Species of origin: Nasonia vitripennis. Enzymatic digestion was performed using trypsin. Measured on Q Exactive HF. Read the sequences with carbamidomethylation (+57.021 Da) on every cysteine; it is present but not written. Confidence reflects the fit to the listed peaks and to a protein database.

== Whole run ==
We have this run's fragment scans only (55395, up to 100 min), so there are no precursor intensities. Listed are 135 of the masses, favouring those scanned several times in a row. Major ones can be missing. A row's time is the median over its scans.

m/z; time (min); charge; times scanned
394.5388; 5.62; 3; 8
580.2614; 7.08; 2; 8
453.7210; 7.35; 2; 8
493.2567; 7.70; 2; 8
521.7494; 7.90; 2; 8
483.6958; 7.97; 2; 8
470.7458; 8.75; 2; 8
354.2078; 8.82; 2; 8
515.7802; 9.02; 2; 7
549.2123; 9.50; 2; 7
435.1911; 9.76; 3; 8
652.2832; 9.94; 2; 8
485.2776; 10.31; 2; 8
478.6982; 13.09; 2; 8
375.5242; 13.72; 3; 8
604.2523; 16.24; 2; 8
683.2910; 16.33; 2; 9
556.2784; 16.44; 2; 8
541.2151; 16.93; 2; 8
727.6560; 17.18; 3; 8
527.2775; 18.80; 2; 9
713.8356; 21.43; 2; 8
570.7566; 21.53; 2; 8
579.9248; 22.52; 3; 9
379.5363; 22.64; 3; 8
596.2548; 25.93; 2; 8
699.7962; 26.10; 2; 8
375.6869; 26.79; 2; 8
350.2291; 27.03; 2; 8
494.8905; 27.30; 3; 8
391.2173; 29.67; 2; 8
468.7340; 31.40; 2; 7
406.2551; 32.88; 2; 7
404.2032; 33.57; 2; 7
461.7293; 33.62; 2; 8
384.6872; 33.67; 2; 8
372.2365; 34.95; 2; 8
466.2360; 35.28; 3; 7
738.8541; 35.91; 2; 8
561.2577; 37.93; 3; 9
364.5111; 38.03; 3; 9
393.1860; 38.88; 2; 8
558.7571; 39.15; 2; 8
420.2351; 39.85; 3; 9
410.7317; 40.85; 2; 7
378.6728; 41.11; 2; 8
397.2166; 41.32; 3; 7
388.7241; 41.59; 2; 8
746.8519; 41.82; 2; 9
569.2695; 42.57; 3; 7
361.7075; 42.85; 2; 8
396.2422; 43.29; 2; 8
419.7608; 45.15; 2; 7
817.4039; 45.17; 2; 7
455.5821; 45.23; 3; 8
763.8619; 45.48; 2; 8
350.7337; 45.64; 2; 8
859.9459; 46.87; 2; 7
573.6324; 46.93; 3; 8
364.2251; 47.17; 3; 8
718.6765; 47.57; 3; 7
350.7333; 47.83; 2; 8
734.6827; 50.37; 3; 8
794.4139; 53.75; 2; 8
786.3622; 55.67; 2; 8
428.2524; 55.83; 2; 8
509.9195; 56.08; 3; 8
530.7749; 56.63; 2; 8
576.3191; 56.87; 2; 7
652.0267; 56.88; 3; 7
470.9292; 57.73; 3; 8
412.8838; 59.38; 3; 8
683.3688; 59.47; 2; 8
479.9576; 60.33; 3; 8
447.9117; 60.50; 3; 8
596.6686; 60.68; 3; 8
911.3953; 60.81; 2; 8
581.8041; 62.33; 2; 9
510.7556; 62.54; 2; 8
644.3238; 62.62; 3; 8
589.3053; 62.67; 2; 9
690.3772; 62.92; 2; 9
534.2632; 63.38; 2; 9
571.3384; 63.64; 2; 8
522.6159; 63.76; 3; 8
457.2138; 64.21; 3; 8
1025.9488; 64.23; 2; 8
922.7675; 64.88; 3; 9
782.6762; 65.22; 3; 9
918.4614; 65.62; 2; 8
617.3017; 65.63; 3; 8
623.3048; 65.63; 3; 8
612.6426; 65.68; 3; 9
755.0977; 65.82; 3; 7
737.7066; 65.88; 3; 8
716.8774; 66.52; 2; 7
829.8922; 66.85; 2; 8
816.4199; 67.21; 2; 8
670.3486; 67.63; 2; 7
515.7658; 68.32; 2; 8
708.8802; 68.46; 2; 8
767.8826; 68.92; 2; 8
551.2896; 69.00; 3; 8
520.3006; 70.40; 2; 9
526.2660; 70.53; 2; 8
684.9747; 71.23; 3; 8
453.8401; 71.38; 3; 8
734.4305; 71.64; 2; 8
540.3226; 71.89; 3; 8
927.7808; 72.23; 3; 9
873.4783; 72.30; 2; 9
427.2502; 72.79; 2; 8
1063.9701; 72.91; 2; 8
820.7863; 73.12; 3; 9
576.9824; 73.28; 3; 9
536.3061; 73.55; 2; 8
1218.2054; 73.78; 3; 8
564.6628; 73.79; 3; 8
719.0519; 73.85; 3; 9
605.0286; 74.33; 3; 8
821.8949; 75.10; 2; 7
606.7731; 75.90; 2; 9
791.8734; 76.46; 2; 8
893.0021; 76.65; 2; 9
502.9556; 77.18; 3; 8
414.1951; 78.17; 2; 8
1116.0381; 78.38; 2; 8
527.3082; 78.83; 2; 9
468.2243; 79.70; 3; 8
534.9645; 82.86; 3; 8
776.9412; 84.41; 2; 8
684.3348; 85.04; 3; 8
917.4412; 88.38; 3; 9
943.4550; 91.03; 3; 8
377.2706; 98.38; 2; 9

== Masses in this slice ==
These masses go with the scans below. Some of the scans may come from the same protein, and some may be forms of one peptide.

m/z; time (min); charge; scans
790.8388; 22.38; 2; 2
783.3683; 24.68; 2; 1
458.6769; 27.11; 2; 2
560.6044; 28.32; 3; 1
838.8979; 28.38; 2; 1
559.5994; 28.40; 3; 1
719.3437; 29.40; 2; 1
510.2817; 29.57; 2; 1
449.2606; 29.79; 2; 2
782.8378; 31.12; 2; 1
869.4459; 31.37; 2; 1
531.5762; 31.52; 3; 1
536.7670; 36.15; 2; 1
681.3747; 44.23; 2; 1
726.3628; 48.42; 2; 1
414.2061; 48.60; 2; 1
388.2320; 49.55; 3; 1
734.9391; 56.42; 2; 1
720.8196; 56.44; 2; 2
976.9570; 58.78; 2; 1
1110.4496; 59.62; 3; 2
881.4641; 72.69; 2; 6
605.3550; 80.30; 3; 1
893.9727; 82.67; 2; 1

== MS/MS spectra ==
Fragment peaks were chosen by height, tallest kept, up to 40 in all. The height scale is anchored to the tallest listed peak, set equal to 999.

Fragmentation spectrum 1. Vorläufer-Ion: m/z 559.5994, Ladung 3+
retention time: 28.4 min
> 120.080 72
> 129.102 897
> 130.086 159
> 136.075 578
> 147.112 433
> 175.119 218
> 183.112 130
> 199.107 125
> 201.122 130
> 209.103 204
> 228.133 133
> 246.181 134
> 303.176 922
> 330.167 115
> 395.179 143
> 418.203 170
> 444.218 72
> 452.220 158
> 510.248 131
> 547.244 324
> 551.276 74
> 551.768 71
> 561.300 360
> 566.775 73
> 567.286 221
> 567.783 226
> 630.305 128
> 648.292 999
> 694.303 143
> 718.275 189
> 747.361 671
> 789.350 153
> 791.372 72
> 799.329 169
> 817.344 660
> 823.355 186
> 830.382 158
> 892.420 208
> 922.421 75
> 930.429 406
Rank 1: YGSGHTDVIVTEDQR
Confidence in the match: near certain
Peak annotations: 136.075 is imm. Y; 175.119 is y1; 183.112 is internal VT-18; 201.122 is internal VT; 303.176 is y2; 330.167 is internal VTE; 418.203 is y3; 547.244 is y4; 648.292 is y5; 718.275 is b7; 747.361 is y6; 789.350 is a8; 799.329 is b8-18; 817.344 is b8; 930.429 is b9

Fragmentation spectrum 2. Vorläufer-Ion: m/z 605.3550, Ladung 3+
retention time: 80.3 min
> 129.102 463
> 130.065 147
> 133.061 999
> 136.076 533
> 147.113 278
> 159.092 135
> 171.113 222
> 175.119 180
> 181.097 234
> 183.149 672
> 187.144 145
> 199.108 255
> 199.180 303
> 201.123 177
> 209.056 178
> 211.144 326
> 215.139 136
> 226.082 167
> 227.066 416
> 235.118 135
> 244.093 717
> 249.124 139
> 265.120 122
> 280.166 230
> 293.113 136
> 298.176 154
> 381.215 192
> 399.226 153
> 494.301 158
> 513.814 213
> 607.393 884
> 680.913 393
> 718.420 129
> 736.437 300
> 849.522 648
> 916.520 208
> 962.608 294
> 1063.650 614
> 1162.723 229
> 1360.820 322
Rank 1: DQPLPTVTILEPHLLK
Confidence in the match: near certain
Peak annotations: 129.102 is y1-18; 147.113 is y1; 171.113 is internal PT-28; 181.097 is internal PT-18; 183.149 is internal PL-28; 187.144 is y3^2+; 199.108 is internal PT; 201.123 is internal TV; 211.144 is internal PL; 215.139 is internal TI; 226.082 is b2-18; 227.066 is b2-17; 235.118 is internal PH; 244.093 is b2; 280.166 is internal PTV-18; 298.176 is internal PTV; 399.226 is internal PTVT; 607.393 is y5; 680.913 is y12^2+; 718.420 is y6-18; 736.437 is y6; 849.522 is y7; 962.608 is y8; 1063.650 is y9; 1162.723 is y10; 1360.820 is y12

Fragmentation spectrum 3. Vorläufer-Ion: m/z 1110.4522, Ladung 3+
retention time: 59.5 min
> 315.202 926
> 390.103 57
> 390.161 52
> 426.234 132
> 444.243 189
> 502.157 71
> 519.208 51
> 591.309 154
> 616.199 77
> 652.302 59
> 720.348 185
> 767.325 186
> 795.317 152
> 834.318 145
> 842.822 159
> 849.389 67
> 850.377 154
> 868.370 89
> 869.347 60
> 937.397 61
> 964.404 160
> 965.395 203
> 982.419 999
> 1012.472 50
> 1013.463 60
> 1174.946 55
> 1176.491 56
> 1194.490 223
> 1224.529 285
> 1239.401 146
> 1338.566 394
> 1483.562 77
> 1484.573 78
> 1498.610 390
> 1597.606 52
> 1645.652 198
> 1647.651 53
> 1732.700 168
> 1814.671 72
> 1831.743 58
Rank 1: LGEHNTDTNPDCENSFCNDPYEEFEPAK
Confidence in the match: near certain
Peak annotations: 315.202 is y3; 390.103 is internal CND; 390.161 is internal PYE; 426.234 is y4-18; 444.243 is y4; 502.157 is internal PDCE; 519.208 is internal PYEE; 591.309 is y5; 616.199 is internal PDCEN; 652.302 is b6; 720.348 is y6; 767.325 is b7; 795.317 is internal PYEEFE; 834.318 is b15-17^2+; 842.822 is b15^2+; 849.389 is y7; 850.377 is b8-18; 868.370 is b8; 964.404 is b9-18; 965.395 is b9-17; 982.419 is b9; 1012.472 is y8; 1176.491 is b11-18; 1194.490 is b11; 1224.529 is y10; 1338.566 is y11; 1483.562 is b13; 1484.573 is b13 13C; 1498.610 is y12; 1597.606 is b14; 1645.652 is y13; 1732.700 is y14; 1814.671 is b16-17

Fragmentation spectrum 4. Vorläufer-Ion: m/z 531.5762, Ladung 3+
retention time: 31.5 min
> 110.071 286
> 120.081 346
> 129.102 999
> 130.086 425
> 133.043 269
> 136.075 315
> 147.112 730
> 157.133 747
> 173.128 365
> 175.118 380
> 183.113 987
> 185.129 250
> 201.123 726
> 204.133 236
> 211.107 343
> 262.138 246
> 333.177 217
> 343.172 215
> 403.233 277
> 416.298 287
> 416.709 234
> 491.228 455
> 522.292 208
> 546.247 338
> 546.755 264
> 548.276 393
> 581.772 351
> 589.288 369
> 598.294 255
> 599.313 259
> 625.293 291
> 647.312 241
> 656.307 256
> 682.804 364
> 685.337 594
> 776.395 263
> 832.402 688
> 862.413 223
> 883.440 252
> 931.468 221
Rank 1: EVDSACVFHNASTR
Confidence in the match: near certain
Peak annotations: 110.071 is imm. H; 120.081 is imm. F; 133.043 is imm. C(cam); 175.118 is y1; 201.123 is a2; 211.107 is b2-18; 343.172 is y6^2+; 416.709 is y7^2+; 546.247 is y9^2+; 548.276 is y5; 581.772 is y10^2+; 625.293 is y11^2+; 682.804 is y12^2+; 685.337 is y6; 832.402 is y7; 931.468 is y8

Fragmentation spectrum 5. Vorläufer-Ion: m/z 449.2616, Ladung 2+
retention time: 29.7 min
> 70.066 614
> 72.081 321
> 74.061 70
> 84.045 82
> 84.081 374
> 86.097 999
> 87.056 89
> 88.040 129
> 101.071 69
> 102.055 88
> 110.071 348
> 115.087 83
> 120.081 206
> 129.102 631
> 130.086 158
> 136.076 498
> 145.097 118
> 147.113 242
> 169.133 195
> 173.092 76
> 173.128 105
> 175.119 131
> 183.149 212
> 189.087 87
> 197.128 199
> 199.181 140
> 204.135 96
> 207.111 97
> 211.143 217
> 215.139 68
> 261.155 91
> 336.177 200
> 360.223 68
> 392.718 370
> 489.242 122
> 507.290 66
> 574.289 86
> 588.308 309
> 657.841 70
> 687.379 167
Rank 1: LPVVENAR
Confidence in the match: near certain
Peak annotations: 70.066 is imm. P; 72.081 is imm. V; 84.045 is imm. E-18; 86.097 is imm. L/I; 87.056 is imm. N; 102.055 is imm. E; 169.133 is internal PV-28; 175.119 is y1; 183.149 is a2; 197.128 is internal PV; 211.143 is b2; 392.718 is y7^2+; 489.242 is y4; 588.308 is y5; 687.379 is y6

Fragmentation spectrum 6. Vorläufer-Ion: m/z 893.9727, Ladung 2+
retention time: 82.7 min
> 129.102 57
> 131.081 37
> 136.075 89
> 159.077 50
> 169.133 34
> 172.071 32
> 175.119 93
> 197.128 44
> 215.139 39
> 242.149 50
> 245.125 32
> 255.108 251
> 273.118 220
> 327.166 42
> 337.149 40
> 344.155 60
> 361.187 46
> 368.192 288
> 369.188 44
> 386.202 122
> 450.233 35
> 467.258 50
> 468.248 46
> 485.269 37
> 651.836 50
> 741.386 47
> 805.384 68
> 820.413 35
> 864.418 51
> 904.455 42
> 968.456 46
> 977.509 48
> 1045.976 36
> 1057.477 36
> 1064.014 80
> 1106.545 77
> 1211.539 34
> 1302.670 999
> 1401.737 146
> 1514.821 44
Rank 1: NGTIVPVEITCSLLDR
Confidence in the match: near certain
Peak annotations: 131.081 is internal GT-28; 159.077 is internal GT; 169.133 is internal VP-28; 172.071 is b2; 175.119 is y1; 197.128 is internal VP; 215.139 is internal TI; 245.125 is a3; 255.108 is b3-18; 273.118 is b3; 368.192 is b4-18; 386.202 is b4; 467.258 is b5-18; 468.248 is b5-17; 485.269 is b5; 651.836 is y11^2+; 864.418 is y7; 977.509 is y8; 1106.545 is y9; 1302.670 is y11; 1401.737 is y12; 1514.821 is y13

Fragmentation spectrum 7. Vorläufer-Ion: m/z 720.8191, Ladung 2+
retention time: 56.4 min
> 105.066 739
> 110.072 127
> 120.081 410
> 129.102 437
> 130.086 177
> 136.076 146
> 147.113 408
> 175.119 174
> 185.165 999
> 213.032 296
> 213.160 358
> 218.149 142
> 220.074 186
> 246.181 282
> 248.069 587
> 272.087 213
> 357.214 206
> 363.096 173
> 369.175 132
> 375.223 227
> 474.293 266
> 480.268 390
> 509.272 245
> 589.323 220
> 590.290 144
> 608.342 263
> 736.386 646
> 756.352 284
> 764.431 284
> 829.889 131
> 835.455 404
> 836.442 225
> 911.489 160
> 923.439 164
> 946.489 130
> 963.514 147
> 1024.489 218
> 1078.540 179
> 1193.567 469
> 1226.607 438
Rank 1: SCDDQVFDVEVK
Confidence in the match: near certain
Peak annotations: 120.081 is imm. F; 129.102 is y1-18; 130.086 is y1-17; 147.113 is y1; 220.074 is a2; 246.181 is y2; 248.069 is b2; 357.214 is y3-18; 363.096 is b3; 375.223 is y3; 474.293 is y4; 589.323 is y5; 736.386 is y6; 835.455 is y7; 946.489 is y8-17; 963.514 is y8; 1078.540 is y9; 1193.567 is y10

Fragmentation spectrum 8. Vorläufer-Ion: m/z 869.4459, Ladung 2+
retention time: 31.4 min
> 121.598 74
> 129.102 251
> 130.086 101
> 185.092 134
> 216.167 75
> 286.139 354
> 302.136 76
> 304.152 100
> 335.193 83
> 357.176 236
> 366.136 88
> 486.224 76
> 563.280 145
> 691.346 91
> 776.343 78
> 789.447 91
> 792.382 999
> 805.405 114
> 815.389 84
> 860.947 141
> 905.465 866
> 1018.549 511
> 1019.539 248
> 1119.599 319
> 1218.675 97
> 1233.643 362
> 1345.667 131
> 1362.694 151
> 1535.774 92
Rank 1: no confident match
Several fragments fit a peptide of similar m/z: TTTAENTLITQNNSTK, charge 2, m/z 868.93; its peaks: 304.152 is b3; 335.193 is y3; 563.280 is y5; 792.382 is y7; 905.465 is y8; 1018.549 is y9; 1119.599 is y10; 1233.643 is y11; 1362.694 is y12

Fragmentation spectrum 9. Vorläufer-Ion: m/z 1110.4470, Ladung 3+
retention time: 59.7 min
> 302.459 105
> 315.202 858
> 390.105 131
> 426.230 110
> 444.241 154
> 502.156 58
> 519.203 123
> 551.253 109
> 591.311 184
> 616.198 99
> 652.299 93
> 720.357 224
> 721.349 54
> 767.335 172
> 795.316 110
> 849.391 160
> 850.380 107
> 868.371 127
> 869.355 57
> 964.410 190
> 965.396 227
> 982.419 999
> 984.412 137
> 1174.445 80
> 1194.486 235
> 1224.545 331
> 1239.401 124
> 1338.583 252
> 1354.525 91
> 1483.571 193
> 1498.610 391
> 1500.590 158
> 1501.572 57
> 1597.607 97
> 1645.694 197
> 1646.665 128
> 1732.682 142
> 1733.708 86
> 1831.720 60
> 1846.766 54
The same precursor as scan 3 and at about the same time. Recurring here: that scan's y4, y5, y6, y7, y10, y11, y12 and y14.
Rank 1: LGEHNTDTNPDCENSFCNDPYEEFEPAK
Confidence in the match: near certain
Peak annotations: 315.202 is y3; 390.105 is internal CND; 426.230 is y4-18; 444.241 is y4; 502.156 is internal PDCE; 519.203 is internal PYEE; 551.253 is b5; 591.311 is y5; 616.198 is internal PDCEN; 652.299 is b6; 720.357 is y6; 767.335 is b7; 795.316 is internal PYEEFE; 849.391 is y7; 850.380 is b8-18; 868.371 is b8; 964.410 is b9-18; 965.396 is b9-17; 982.419 is b9; 1174.445 is y19^2+; 1194.486 is b11; 1224.545 is y10; 1338.583 is y11; 1354.525 is b12; 1483.571 is b13; 1498.610 is y12; 1597.607 is b14; 1645.694 is y13; 1732.682 is y14; 1831.720 is b16; 1846.766 is y15

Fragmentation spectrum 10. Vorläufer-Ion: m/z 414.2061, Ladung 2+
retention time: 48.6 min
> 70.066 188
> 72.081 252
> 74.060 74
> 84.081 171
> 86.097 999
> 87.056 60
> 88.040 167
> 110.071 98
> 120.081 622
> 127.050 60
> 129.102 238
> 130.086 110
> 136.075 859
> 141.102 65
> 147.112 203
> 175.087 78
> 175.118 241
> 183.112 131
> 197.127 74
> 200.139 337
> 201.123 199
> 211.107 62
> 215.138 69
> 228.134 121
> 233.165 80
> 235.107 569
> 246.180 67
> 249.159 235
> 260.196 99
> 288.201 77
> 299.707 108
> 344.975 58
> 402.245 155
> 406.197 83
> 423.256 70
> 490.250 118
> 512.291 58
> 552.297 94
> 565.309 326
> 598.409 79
Rank 1: unknown

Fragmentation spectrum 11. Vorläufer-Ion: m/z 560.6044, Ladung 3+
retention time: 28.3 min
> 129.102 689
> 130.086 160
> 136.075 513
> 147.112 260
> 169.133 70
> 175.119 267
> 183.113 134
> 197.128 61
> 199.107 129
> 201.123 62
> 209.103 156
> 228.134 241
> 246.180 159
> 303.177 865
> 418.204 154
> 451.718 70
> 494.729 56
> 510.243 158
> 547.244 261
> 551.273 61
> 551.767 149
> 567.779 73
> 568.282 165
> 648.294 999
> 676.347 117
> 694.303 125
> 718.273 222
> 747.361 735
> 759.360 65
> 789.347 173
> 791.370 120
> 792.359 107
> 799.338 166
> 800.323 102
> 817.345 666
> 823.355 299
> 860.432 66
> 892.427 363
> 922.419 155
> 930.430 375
Rank 1: YGSGHTDVIVTEDQR isolated at M+3
Confidence in the match: near certain
Peak annotations: 136.075 is imm. Y; 175.119 is y1; 183.113 is internal VT-18; 201.123 is internal VT; 303.177 is y2; 418.204 is y3; 547.244 is y4; 648.294 is y5; 718.273 is b7; 747.361 is y6; 789.347 is a8; 799.338 is b8-18; 817.345 is b8; 930.430 is b9

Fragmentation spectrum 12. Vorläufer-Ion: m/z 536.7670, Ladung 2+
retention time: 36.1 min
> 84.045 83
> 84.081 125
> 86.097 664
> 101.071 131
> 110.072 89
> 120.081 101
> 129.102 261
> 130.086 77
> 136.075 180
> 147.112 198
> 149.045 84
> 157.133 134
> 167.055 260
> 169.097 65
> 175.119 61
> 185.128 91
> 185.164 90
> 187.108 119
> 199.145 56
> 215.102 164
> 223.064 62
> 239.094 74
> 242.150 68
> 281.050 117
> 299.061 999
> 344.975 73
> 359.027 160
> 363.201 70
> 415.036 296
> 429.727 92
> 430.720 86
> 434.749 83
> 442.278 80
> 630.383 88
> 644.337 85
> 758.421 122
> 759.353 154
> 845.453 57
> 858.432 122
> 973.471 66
Rank 1: VDVDSDIGPR
Confidence in the match: near certain
Peak annotations: 86.097 is imm. L/I; 175.119 is y1; 187.108 is a2; 215.102 is b2; 429.727 is y8^2+; 442.278 is y4; 644.337 is y6; 759.353 is y7; 858.432 is y8; 973.471 is y9

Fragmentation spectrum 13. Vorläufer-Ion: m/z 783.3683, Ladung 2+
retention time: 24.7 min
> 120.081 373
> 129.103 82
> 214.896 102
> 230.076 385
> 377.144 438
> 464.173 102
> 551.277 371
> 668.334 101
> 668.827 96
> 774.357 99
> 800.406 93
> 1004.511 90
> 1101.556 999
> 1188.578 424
Rank 1: NDFSPSEEEQVRK isolated at M+1
Confidence in the match: very likely
Peak annotations: 120.081 is imm. F; 129.103 is y1-18; 230.076 is b2; 377.144 is b3; 464.173 is b4; 551.277 is y9^2+; 668.334 is y11^2+; 774.357 is prec-17^2+; 1004.511 is y8; 1101.556 is y9; 1188.578 is y10

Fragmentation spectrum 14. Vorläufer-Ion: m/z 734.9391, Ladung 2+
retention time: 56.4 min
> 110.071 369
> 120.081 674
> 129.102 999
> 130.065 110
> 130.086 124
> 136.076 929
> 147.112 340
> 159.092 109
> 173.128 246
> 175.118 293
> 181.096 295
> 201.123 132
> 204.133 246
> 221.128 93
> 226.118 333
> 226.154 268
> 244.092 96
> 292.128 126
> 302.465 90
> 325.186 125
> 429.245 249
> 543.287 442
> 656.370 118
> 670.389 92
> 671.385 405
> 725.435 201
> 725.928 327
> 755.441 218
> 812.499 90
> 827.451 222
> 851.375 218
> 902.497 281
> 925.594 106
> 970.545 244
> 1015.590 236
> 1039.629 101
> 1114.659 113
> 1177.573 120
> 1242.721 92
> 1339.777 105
Rank 1: KPQVLFVLGGPGAGK isolated at M+1
Confidence in the match: near certain
Peak annotations: 120.081 is imm. F; 129.102 is y1-18; 130.086 is y1-17; 147.112 is y1; 204.133 is y2; 226.118 is internal PQ; 226.154 is b2; 325.186 is internal PQV; 429.245 is y5; 543.287 is y7; 656.370 is y8; 670.389 is y14^2+; 725.435 is prec-18^2+; 725.928 is prec-17^2+; 755.441 is y9; 812.499 is b7; 925.594 is b8; 1015.590 is y11; 1039.629 is b10; 1114.659 is y12; 1242.721 is y13; 1339.777 is y14

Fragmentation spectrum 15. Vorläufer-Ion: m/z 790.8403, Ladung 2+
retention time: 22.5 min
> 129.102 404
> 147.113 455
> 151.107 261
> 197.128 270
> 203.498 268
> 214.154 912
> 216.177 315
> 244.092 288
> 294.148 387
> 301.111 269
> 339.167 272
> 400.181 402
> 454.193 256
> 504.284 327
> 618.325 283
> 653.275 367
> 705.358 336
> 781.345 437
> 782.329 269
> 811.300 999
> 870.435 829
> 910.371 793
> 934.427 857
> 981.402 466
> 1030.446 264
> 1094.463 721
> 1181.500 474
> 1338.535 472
Rank 1: VGQDSCGGDSGGPLM[Oxidation]K
Confidence in the match: near certain
Peak annotations: 129.102 is a2; 147.113 is y1; 294.148 is y2; 301.111 is internal GQD; 400.181 is b4; 504.284 is y4; 618.325 is y6; 705.358 is y7; 782.329 is prec-17^2+; 870.435 is y10-64; 934.427 is y10; 1094.463 is y11; 1181.500 is y12

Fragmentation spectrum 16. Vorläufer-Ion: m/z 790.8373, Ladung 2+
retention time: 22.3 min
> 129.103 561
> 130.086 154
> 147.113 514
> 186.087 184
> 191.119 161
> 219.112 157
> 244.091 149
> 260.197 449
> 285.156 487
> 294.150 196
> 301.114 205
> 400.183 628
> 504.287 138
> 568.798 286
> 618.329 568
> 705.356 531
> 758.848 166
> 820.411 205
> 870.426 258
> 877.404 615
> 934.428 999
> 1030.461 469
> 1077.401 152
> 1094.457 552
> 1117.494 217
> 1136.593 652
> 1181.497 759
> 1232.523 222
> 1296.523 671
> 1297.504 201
The same precursor as scan 15 and at about the same time. The peaks in common include that scan's y1, y2, y4, y6, y7, y10, y11 and y12.
Rank 1: VGQDSCGGDSGGPLM[Oxidation]K
Confidence in the match: near certain
Peak annotations: 129.103 is a2; 130.086 is y1-17; 147.113 is y1; 186.087 is internal GQ; 244.091 is internal QD; 285.156 is b3; 294.150 is y2; 301.114 is internal GQD; 400.183 is b4; 504.287 is y4; 618.329 is y6; 705.356 is y7; 877.404 is y9; 934.428 is y10; 1030.461 is y11-64; 1077.401 is b12; 1094.457 is y11; 1117.494 is y12-64; 1181.497 is y12; 1232.523 is y13-64; 1296.523 is y13

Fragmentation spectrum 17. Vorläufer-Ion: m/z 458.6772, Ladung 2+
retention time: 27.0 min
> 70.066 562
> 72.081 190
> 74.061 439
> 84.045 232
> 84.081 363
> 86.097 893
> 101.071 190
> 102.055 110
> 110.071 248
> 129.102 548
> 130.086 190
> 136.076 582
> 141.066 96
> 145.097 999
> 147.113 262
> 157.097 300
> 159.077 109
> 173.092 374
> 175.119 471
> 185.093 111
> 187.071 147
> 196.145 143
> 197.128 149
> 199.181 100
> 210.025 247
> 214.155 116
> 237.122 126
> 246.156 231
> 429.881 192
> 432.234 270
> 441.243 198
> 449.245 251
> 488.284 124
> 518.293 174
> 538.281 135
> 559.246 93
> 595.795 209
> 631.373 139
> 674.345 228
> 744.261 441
Rank 1: no reliable match

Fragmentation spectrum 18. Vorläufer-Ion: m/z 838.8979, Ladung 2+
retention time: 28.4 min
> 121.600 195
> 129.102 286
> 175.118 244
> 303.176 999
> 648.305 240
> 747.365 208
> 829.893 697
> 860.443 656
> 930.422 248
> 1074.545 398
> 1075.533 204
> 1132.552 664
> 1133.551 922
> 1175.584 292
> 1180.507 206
Same neutral mass as scan 1, in a different charge state and at about the same time. The peaks in common include scan 1's b9, y1, y2, y5 and y6.
Rank 1: YGSGHTDVIVTEDQR
Confidence in the match: near certain
Peak annotations: 175.118 is y1; 303.176 is y2; 648.305 is y5; 747.365 is y6; 829.893 is prec-18^2+; 860.443 is y7; 930.422 is b9; 1074.545 is y9; 1175.584 is y10

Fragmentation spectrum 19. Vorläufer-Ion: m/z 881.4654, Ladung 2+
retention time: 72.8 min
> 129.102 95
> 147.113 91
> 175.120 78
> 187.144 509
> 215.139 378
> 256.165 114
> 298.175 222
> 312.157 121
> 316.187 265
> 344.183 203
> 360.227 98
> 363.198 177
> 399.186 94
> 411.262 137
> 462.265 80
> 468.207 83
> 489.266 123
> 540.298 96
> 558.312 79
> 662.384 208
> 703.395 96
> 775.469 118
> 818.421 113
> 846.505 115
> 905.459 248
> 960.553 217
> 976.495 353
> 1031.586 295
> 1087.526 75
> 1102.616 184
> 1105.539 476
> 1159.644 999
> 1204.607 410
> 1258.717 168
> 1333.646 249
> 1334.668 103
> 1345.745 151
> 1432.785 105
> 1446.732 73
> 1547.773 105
Rank 1: ESLSSVGAANAISLVSTR
Confidence in the match: very likely
Peak annotations: 175.120 is y1; 312.157 is b3-18; 363.198 is y3; 399.186 is b4-18; 462.265 is y4; 662.384 is y6; 775.469 is y7; 846.505 is y8; 960.553 is y9; 1031.586 is y10; 1102.616 is y11; 1159.644 is y12; 1258.717 is y13; 1345.745 is y14; 1432.785 is y15
Another precursor seems to contribute: TITLEVEASDTIENVK, charge 2, m/z 881.46; its peaks: 147.113 is y1; 215.139 is b2; 316.187 is b3; 360.227 is y3; 489.266 is y4; 558.312 is b5; 703.395 is y6; 818.421 is y7; 905.459 is y8; 976.495 is y9; 1105.539 is y10; 1204.607 is y11; 1333.646 is y12; 1446.732 is y13; 1547.773 is y14

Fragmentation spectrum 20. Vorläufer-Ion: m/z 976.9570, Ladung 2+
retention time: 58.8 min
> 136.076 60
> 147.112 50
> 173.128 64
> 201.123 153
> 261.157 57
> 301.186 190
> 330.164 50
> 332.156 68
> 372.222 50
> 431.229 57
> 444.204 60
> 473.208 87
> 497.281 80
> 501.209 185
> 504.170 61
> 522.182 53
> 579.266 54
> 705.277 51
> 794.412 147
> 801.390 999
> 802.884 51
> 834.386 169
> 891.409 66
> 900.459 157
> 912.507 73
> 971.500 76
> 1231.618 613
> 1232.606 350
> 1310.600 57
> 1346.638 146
Rank 1: SLENYDPYAVPATCAPGK
Confidence in the match: near certain
Peak annotations: 136.076 is imm. Y; 147.112 is y1; 173.128 is a2; 201.123 is b2; 301.186 is y3; 330.164 is b3; 372.222 is y4; 431.229 is internal PYAV; 444.204 is b4; 501.209 is internal PATCA; 522.182 is internal ENYD; 705.277 is b6-17; 801.390 is y8; 900.459 is y9; 971.500 is y10; 1231.618 is y12; 1346.638 is y13

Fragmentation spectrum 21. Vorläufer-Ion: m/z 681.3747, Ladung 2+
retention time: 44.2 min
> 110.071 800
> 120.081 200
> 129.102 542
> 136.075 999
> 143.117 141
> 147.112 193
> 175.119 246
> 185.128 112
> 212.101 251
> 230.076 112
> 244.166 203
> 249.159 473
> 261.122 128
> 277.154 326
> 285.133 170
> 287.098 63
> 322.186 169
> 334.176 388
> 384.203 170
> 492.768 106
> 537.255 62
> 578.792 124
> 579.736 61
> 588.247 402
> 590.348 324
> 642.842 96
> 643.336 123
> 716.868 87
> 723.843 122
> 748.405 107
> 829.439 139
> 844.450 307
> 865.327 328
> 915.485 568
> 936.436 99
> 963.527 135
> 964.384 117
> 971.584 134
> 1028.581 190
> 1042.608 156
Rank 1: GIYIASQVQGTPK
Confidence in the match: very likely
Peak annotations: 129.102 is y1-18; 136.075 is imm. Y; 143.117 is a2; 147.112 is y1; 244.166 is y2; 334.176 is b3; 844.450 is y8; 915.485 is y9; 1028.581 is y10

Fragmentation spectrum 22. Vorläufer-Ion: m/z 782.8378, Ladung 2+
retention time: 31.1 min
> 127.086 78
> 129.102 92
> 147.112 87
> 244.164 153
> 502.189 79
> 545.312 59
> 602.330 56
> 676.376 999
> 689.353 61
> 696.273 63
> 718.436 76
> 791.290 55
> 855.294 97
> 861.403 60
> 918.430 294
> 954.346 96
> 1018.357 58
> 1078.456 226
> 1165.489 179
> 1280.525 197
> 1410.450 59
Compared with scan 16, this peptide measures about 16.00 Da lighter. The peaks in common include scan 16's y1. Moved by the same mass: that scan's y6 to 602.330, y7 to 689.353, y9 to 861.403, y10 to 918.430, y11 to 1078.456.
Rank 1: VGQDSCGGDSGGPLMK
Confidence in the match: near certain
Peak annotations: 129.102 is a2; 147.112 is y1; 545.312 is y5; 602.330 is y6; 689.353 is y7; 696.273 is y14-17^2+; 861.403 is y9; 918.430 is y10; 1078.456 is y11; 1165.489 is y12; 1280.525 is y13

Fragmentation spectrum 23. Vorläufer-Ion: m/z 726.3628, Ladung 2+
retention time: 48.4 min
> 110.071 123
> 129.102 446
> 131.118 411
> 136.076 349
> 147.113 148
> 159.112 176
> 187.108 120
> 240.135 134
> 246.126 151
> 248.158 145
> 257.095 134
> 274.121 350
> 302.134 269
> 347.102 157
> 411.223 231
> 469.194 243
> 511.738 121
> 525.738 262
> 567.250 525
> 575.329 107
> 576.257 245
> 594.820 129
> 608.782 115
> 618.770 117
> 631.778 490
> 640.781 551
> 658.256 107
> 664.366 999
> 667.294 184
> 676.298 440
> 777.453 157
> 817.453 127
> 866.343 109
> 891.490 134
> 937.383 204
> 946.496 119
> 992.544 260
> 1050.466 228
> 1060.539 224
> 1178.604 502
Rank 1: LCGETNLPGVYTK
Confidence in the match: near certain
Peak annotations: 129.102 is y1-18; 136.076 is imm. Y; 147.113 is y1; 246.126 is a2; 248.158 is y2; 274.121 is b2; 347.102 is internal CGE; 411.223 is y3; 658.256 is b6-17; 664.366 is y6; 777.453 is y7; 891.490 is y8; 992.544 is y9; 1178.604 is y11

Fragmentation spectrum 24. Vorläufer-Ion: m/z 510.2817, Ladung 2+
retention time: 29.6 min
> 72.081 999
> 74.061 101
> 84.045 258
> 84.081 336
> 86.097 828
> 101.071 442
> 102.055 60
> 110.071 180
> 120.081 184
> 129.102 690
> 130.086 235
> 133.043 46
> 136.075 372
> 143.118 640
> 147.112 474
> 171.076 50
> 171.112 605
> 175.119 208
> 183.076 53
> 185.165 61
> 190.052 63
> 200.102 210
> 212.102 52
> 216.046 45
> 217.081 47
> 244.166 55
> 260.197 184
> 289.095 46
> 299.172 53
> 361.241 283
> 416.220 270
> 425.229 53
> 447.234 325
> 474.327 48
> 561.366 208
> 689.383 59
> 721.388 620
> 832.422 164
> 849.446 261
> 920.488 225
Rank 1: VAQCSITIK
Confidence in the match: near certain
Peak annotations: 72.081 is imm. V; 74.061 is imm. T; 84.045 is imm. Q-17; 84.081 is imm. K-17; 86.097 is imm. L/I; 101.071 is imm. Q; 129.102 is y1-18; 130.086 is y1-17; 133.043 is imm. C(cam); 143.118 is a2; 147.112 is y1; 171.112 is b2; 200.102 is internal AQ; 260.197 is y2; 289.095 is internal QC; 299.172 is b3; 361.241 is y3; 416.220 is y7-18^2+; 425.229 is y7^2+; 474.327 is y4; 561.366 is y5; 721.388 is y6; 832.422 is y7-17; 849.446 is y7; 920.488 is y8

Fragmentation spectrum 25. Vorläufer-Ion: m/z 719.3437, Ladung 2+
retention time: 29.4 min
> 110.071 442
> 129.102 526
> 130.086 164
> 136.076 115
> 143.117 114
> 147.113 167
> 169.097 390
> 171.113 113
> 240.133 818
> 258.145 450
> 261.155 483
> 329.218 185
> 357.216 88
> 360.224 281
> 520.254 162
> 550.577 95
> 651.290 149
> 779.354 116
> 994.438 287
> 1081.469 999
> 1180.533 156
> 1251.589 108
Rank 1: VSAVSSQQMCVGGK
Confidence in the match: near certain
Peak annotations: 129.102 is y1-18; 130.086 is y1-17; 143.117 is internal AV-28; 147.113 is y1; 169.097 is b2-18; 171.113 is internal AV; 240.133 is b3-18; 258.145 is b3; 261.155 is y3; 329.218 is a4; 357.216 is b4; 360.224 is y4; 520.254 is y5; 651.290 is y6; 779.354 is y7; 994.438 is y9; 1081.469 is y10; 1180.533 is y11; 1251.589 is y12

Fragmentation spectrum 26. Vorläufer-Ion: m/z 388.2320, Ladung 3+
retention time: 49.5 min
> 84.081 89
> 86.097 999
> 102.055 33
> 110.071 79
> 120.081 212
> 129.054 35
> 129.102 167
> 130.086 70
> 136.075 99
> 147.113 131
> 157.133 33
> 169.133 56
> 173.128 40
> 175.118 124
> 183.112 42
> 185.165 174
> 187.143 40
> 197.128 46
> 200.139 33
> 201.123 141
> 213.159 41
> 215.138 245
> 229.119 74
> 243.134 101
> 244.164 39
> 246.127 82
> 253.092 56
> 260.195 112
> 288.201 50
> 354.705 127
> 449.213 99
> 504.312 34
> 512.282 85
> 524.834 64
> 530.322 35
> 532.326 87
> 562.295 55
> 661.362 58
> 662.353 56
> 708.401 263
Rank 1: LEVLPVHDLK
Confidence in the match: near certain
Peak annotations: 84.081 is imm. K-17; 86.097 is imm. L/I; 102.055 is imm. E; 110.071 is imm. H; 129.102 is y1-18; 130.086 is y1-17; 147.113 is y1; 169.133 is internal PV-28; 185.165 is internal VL-28; 197.128 is internal PV; 201.123 is internal EV-28; 213.159 is internal VL; 215.138 is a2; 229.119 is internal EV; 243.134 is b2; 253.092 is internal HD; 260.195 is y2; 354.705 is y6^2+; 449.213 is internal PVHD; 512.282 is y4; 562.295 is internal PVHDL; 708.401 is y6

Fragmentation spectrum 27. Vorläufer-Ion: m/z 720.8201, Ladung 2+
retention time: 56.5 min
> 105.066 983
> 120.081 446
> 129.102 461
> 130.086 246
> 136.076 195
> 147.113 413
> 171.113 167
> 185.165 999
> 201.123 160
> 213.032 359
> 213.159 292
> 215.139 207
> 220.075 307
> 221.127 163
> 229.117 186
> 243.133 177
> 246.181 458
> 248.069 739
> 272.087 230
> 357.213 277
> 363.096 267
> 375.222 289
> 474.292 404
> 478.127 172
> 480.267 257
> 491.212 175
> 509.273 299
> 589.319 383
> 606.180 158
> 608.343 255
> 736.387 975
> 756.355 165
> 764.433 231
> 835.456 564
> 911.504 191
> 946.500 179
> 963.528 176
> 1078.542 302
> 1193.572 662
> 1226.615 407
The same precursor as scan 7 and at about the same time. The peaks in common include scan 7's y2, y3, y4, y5, y6, y7, y9 and y10.
Rank 1: SCDDQVFDVEVK
Confidence in the match: near certain
Peak annotations: 120.081 is imm. F; 129.102 is y1-18; 130.086 is y1-17; 147.113 is y1; 201.123 is internal VE-28; 220.075 is a2; 229.117 is internal VE; 246.181 is y2; 248.069 is b2; 357.213 is y3-18; 363.096 is b3; 375.222 is y3; 474.292 is y4; 478.127 is b4; 491.212 is internal FDVE; 589.319 is y5; 606.180 is b5; 736.387 is y6; 835.456 is y7; 1078.542 is y9; 1193.572 is y10

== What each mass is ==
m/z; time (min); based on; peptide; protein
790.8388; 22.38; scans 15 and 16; VGQDSCGGDSGGPLM[Oxidation]K; Peptidase S1 domain-containing protein (A0A7M7QC89)
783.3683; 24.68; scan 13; NDFSPSEEEQVRK isolated at M+1; S-phase kinase-associated protein 1 (A0A7M6UCG8)
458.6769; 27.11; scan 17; unassigned; -
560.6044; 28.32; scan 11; YGSGHTDVIVTEDQR isolated at M+3; Delta-1-pyrroline-5-carboxylate synthase (A0A7M7J0B5)
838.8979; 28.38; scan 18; YGSGHTDVIVTEDQR; Delta-1-pyrroline-5-carboxylate synthase (A0A7M7J0B5)
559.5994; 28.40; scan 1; YGSGHTDVIVTEDQR; Delta-1-pyrroline-5-carboxylate synthase (A0A7M7J0B5)
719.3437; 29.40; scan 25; VSAVSSQQMCVGGK; Peptidase S1 domain-containing protein (A0A7M7QC89)
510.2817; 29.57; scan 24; VAQCSITIK; S-phase kinase-associated protein 1 (A0A7M6UCG8)
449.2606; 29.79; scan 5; LPVVENAR; Peptidase S1 domain-containing protein (A0A7M7QC89)
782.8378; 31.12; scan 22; VGQDSCGGDSGGPLMK; Peptidase S1 domain-containing protein (A0A7M7QC89)
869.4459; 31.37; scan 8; unassigned; -
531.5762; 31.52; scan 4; EVDSACVFHNASTR; Delta-1-pyrroline-5-carboxylate synthase (A0A7M7J0B5)
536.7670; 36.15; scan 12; VDVDSDIGPR; Peptidase S1 domain-containing protein (A0A7M7QC89)
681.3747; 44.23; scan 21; GIYIASQVQGTPK; Sortilin-related receptor (A0A7M7IY94)
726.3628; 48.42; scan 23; LCGETNLPGVYTK; Peptidase S1 domain-containing protein (A0A7M7QC89)
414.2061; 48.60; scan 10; unassigned; -
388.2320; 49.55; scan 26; LEVLPVHDLK; Sortilin-related receptor (A0A7M7IY94)
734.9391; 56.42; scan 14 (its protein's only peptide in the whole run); KPQVLFVLGGPGAGK isolated at M+1; UMP-CMP kinase (A0A7M7IPG5) (rests on one peptide)
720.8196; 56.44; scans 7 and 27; SCDDQVFDVEVK; S-phase kinase-associated protein 1 (A0A7M6UCG8)
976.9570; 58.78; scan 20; SLENYDPYAVPATCAPGK; Sortilin-related receptor (A0A7M7IY94)
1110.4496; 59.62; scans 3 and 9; LGEHNTDTNPDCENSFCNDPYEEFEPAK; Peptidase S1 domain-containing protein (A0A7M7QC89)
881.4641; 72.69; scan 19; ESLSSVGAANAISLVSTR; Delta-1-pyrroline-5-carboxylate synthase (A0A7M7J0B5)
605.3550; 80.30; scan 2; DQPLPTVTILEPHLLK; Sortilin-related receptor (A0A7M7IY94)
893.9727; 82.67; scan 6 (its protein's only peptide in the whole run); NGTIVPVEITCSLLDR; UMP-CMP kinase (A0A7M7IPG5) (rests on one peptide)

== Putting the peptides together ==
- Scans 1, 4, 11, 18 and 19: 3 peptides of Delta-1-pyrroline-5-carboxylate synthase (100120123, A0A7M7J0B5). These scans cover residues 515-532, 684-698 and 706-719 of its 786 residues.
- Scans 2, 20, 21 and 26: 4 peptides of Sortilin-related receptor (A0A7M7IY94). These scans cover residues 433-445, 724-741, 799-808 and 1792-1807 of its 2179 residues.
- Scans 3, 5, 9, 12, 15, 16, 22, 23 and 25: 6 peptides of Peptidase S1 domain-containing protein (A0A7M7QC89). These scans cover residues 117-144, 219-226, 234-273 and 286-298 of its 312 residues.
- Scans 6 and 14: 2 peptides of UMP-CMP kinase (A0A7M7IPG5). These scans cover residues 40-54 and 97-112 of its 233 residues.
- Scans 7, 13, 24 and 27: 3 peptides of S-phase kinase-associated protein 1 (A0A7M6UCG8). These scans cover residues 8-28 and 143-155 of its 163 residues.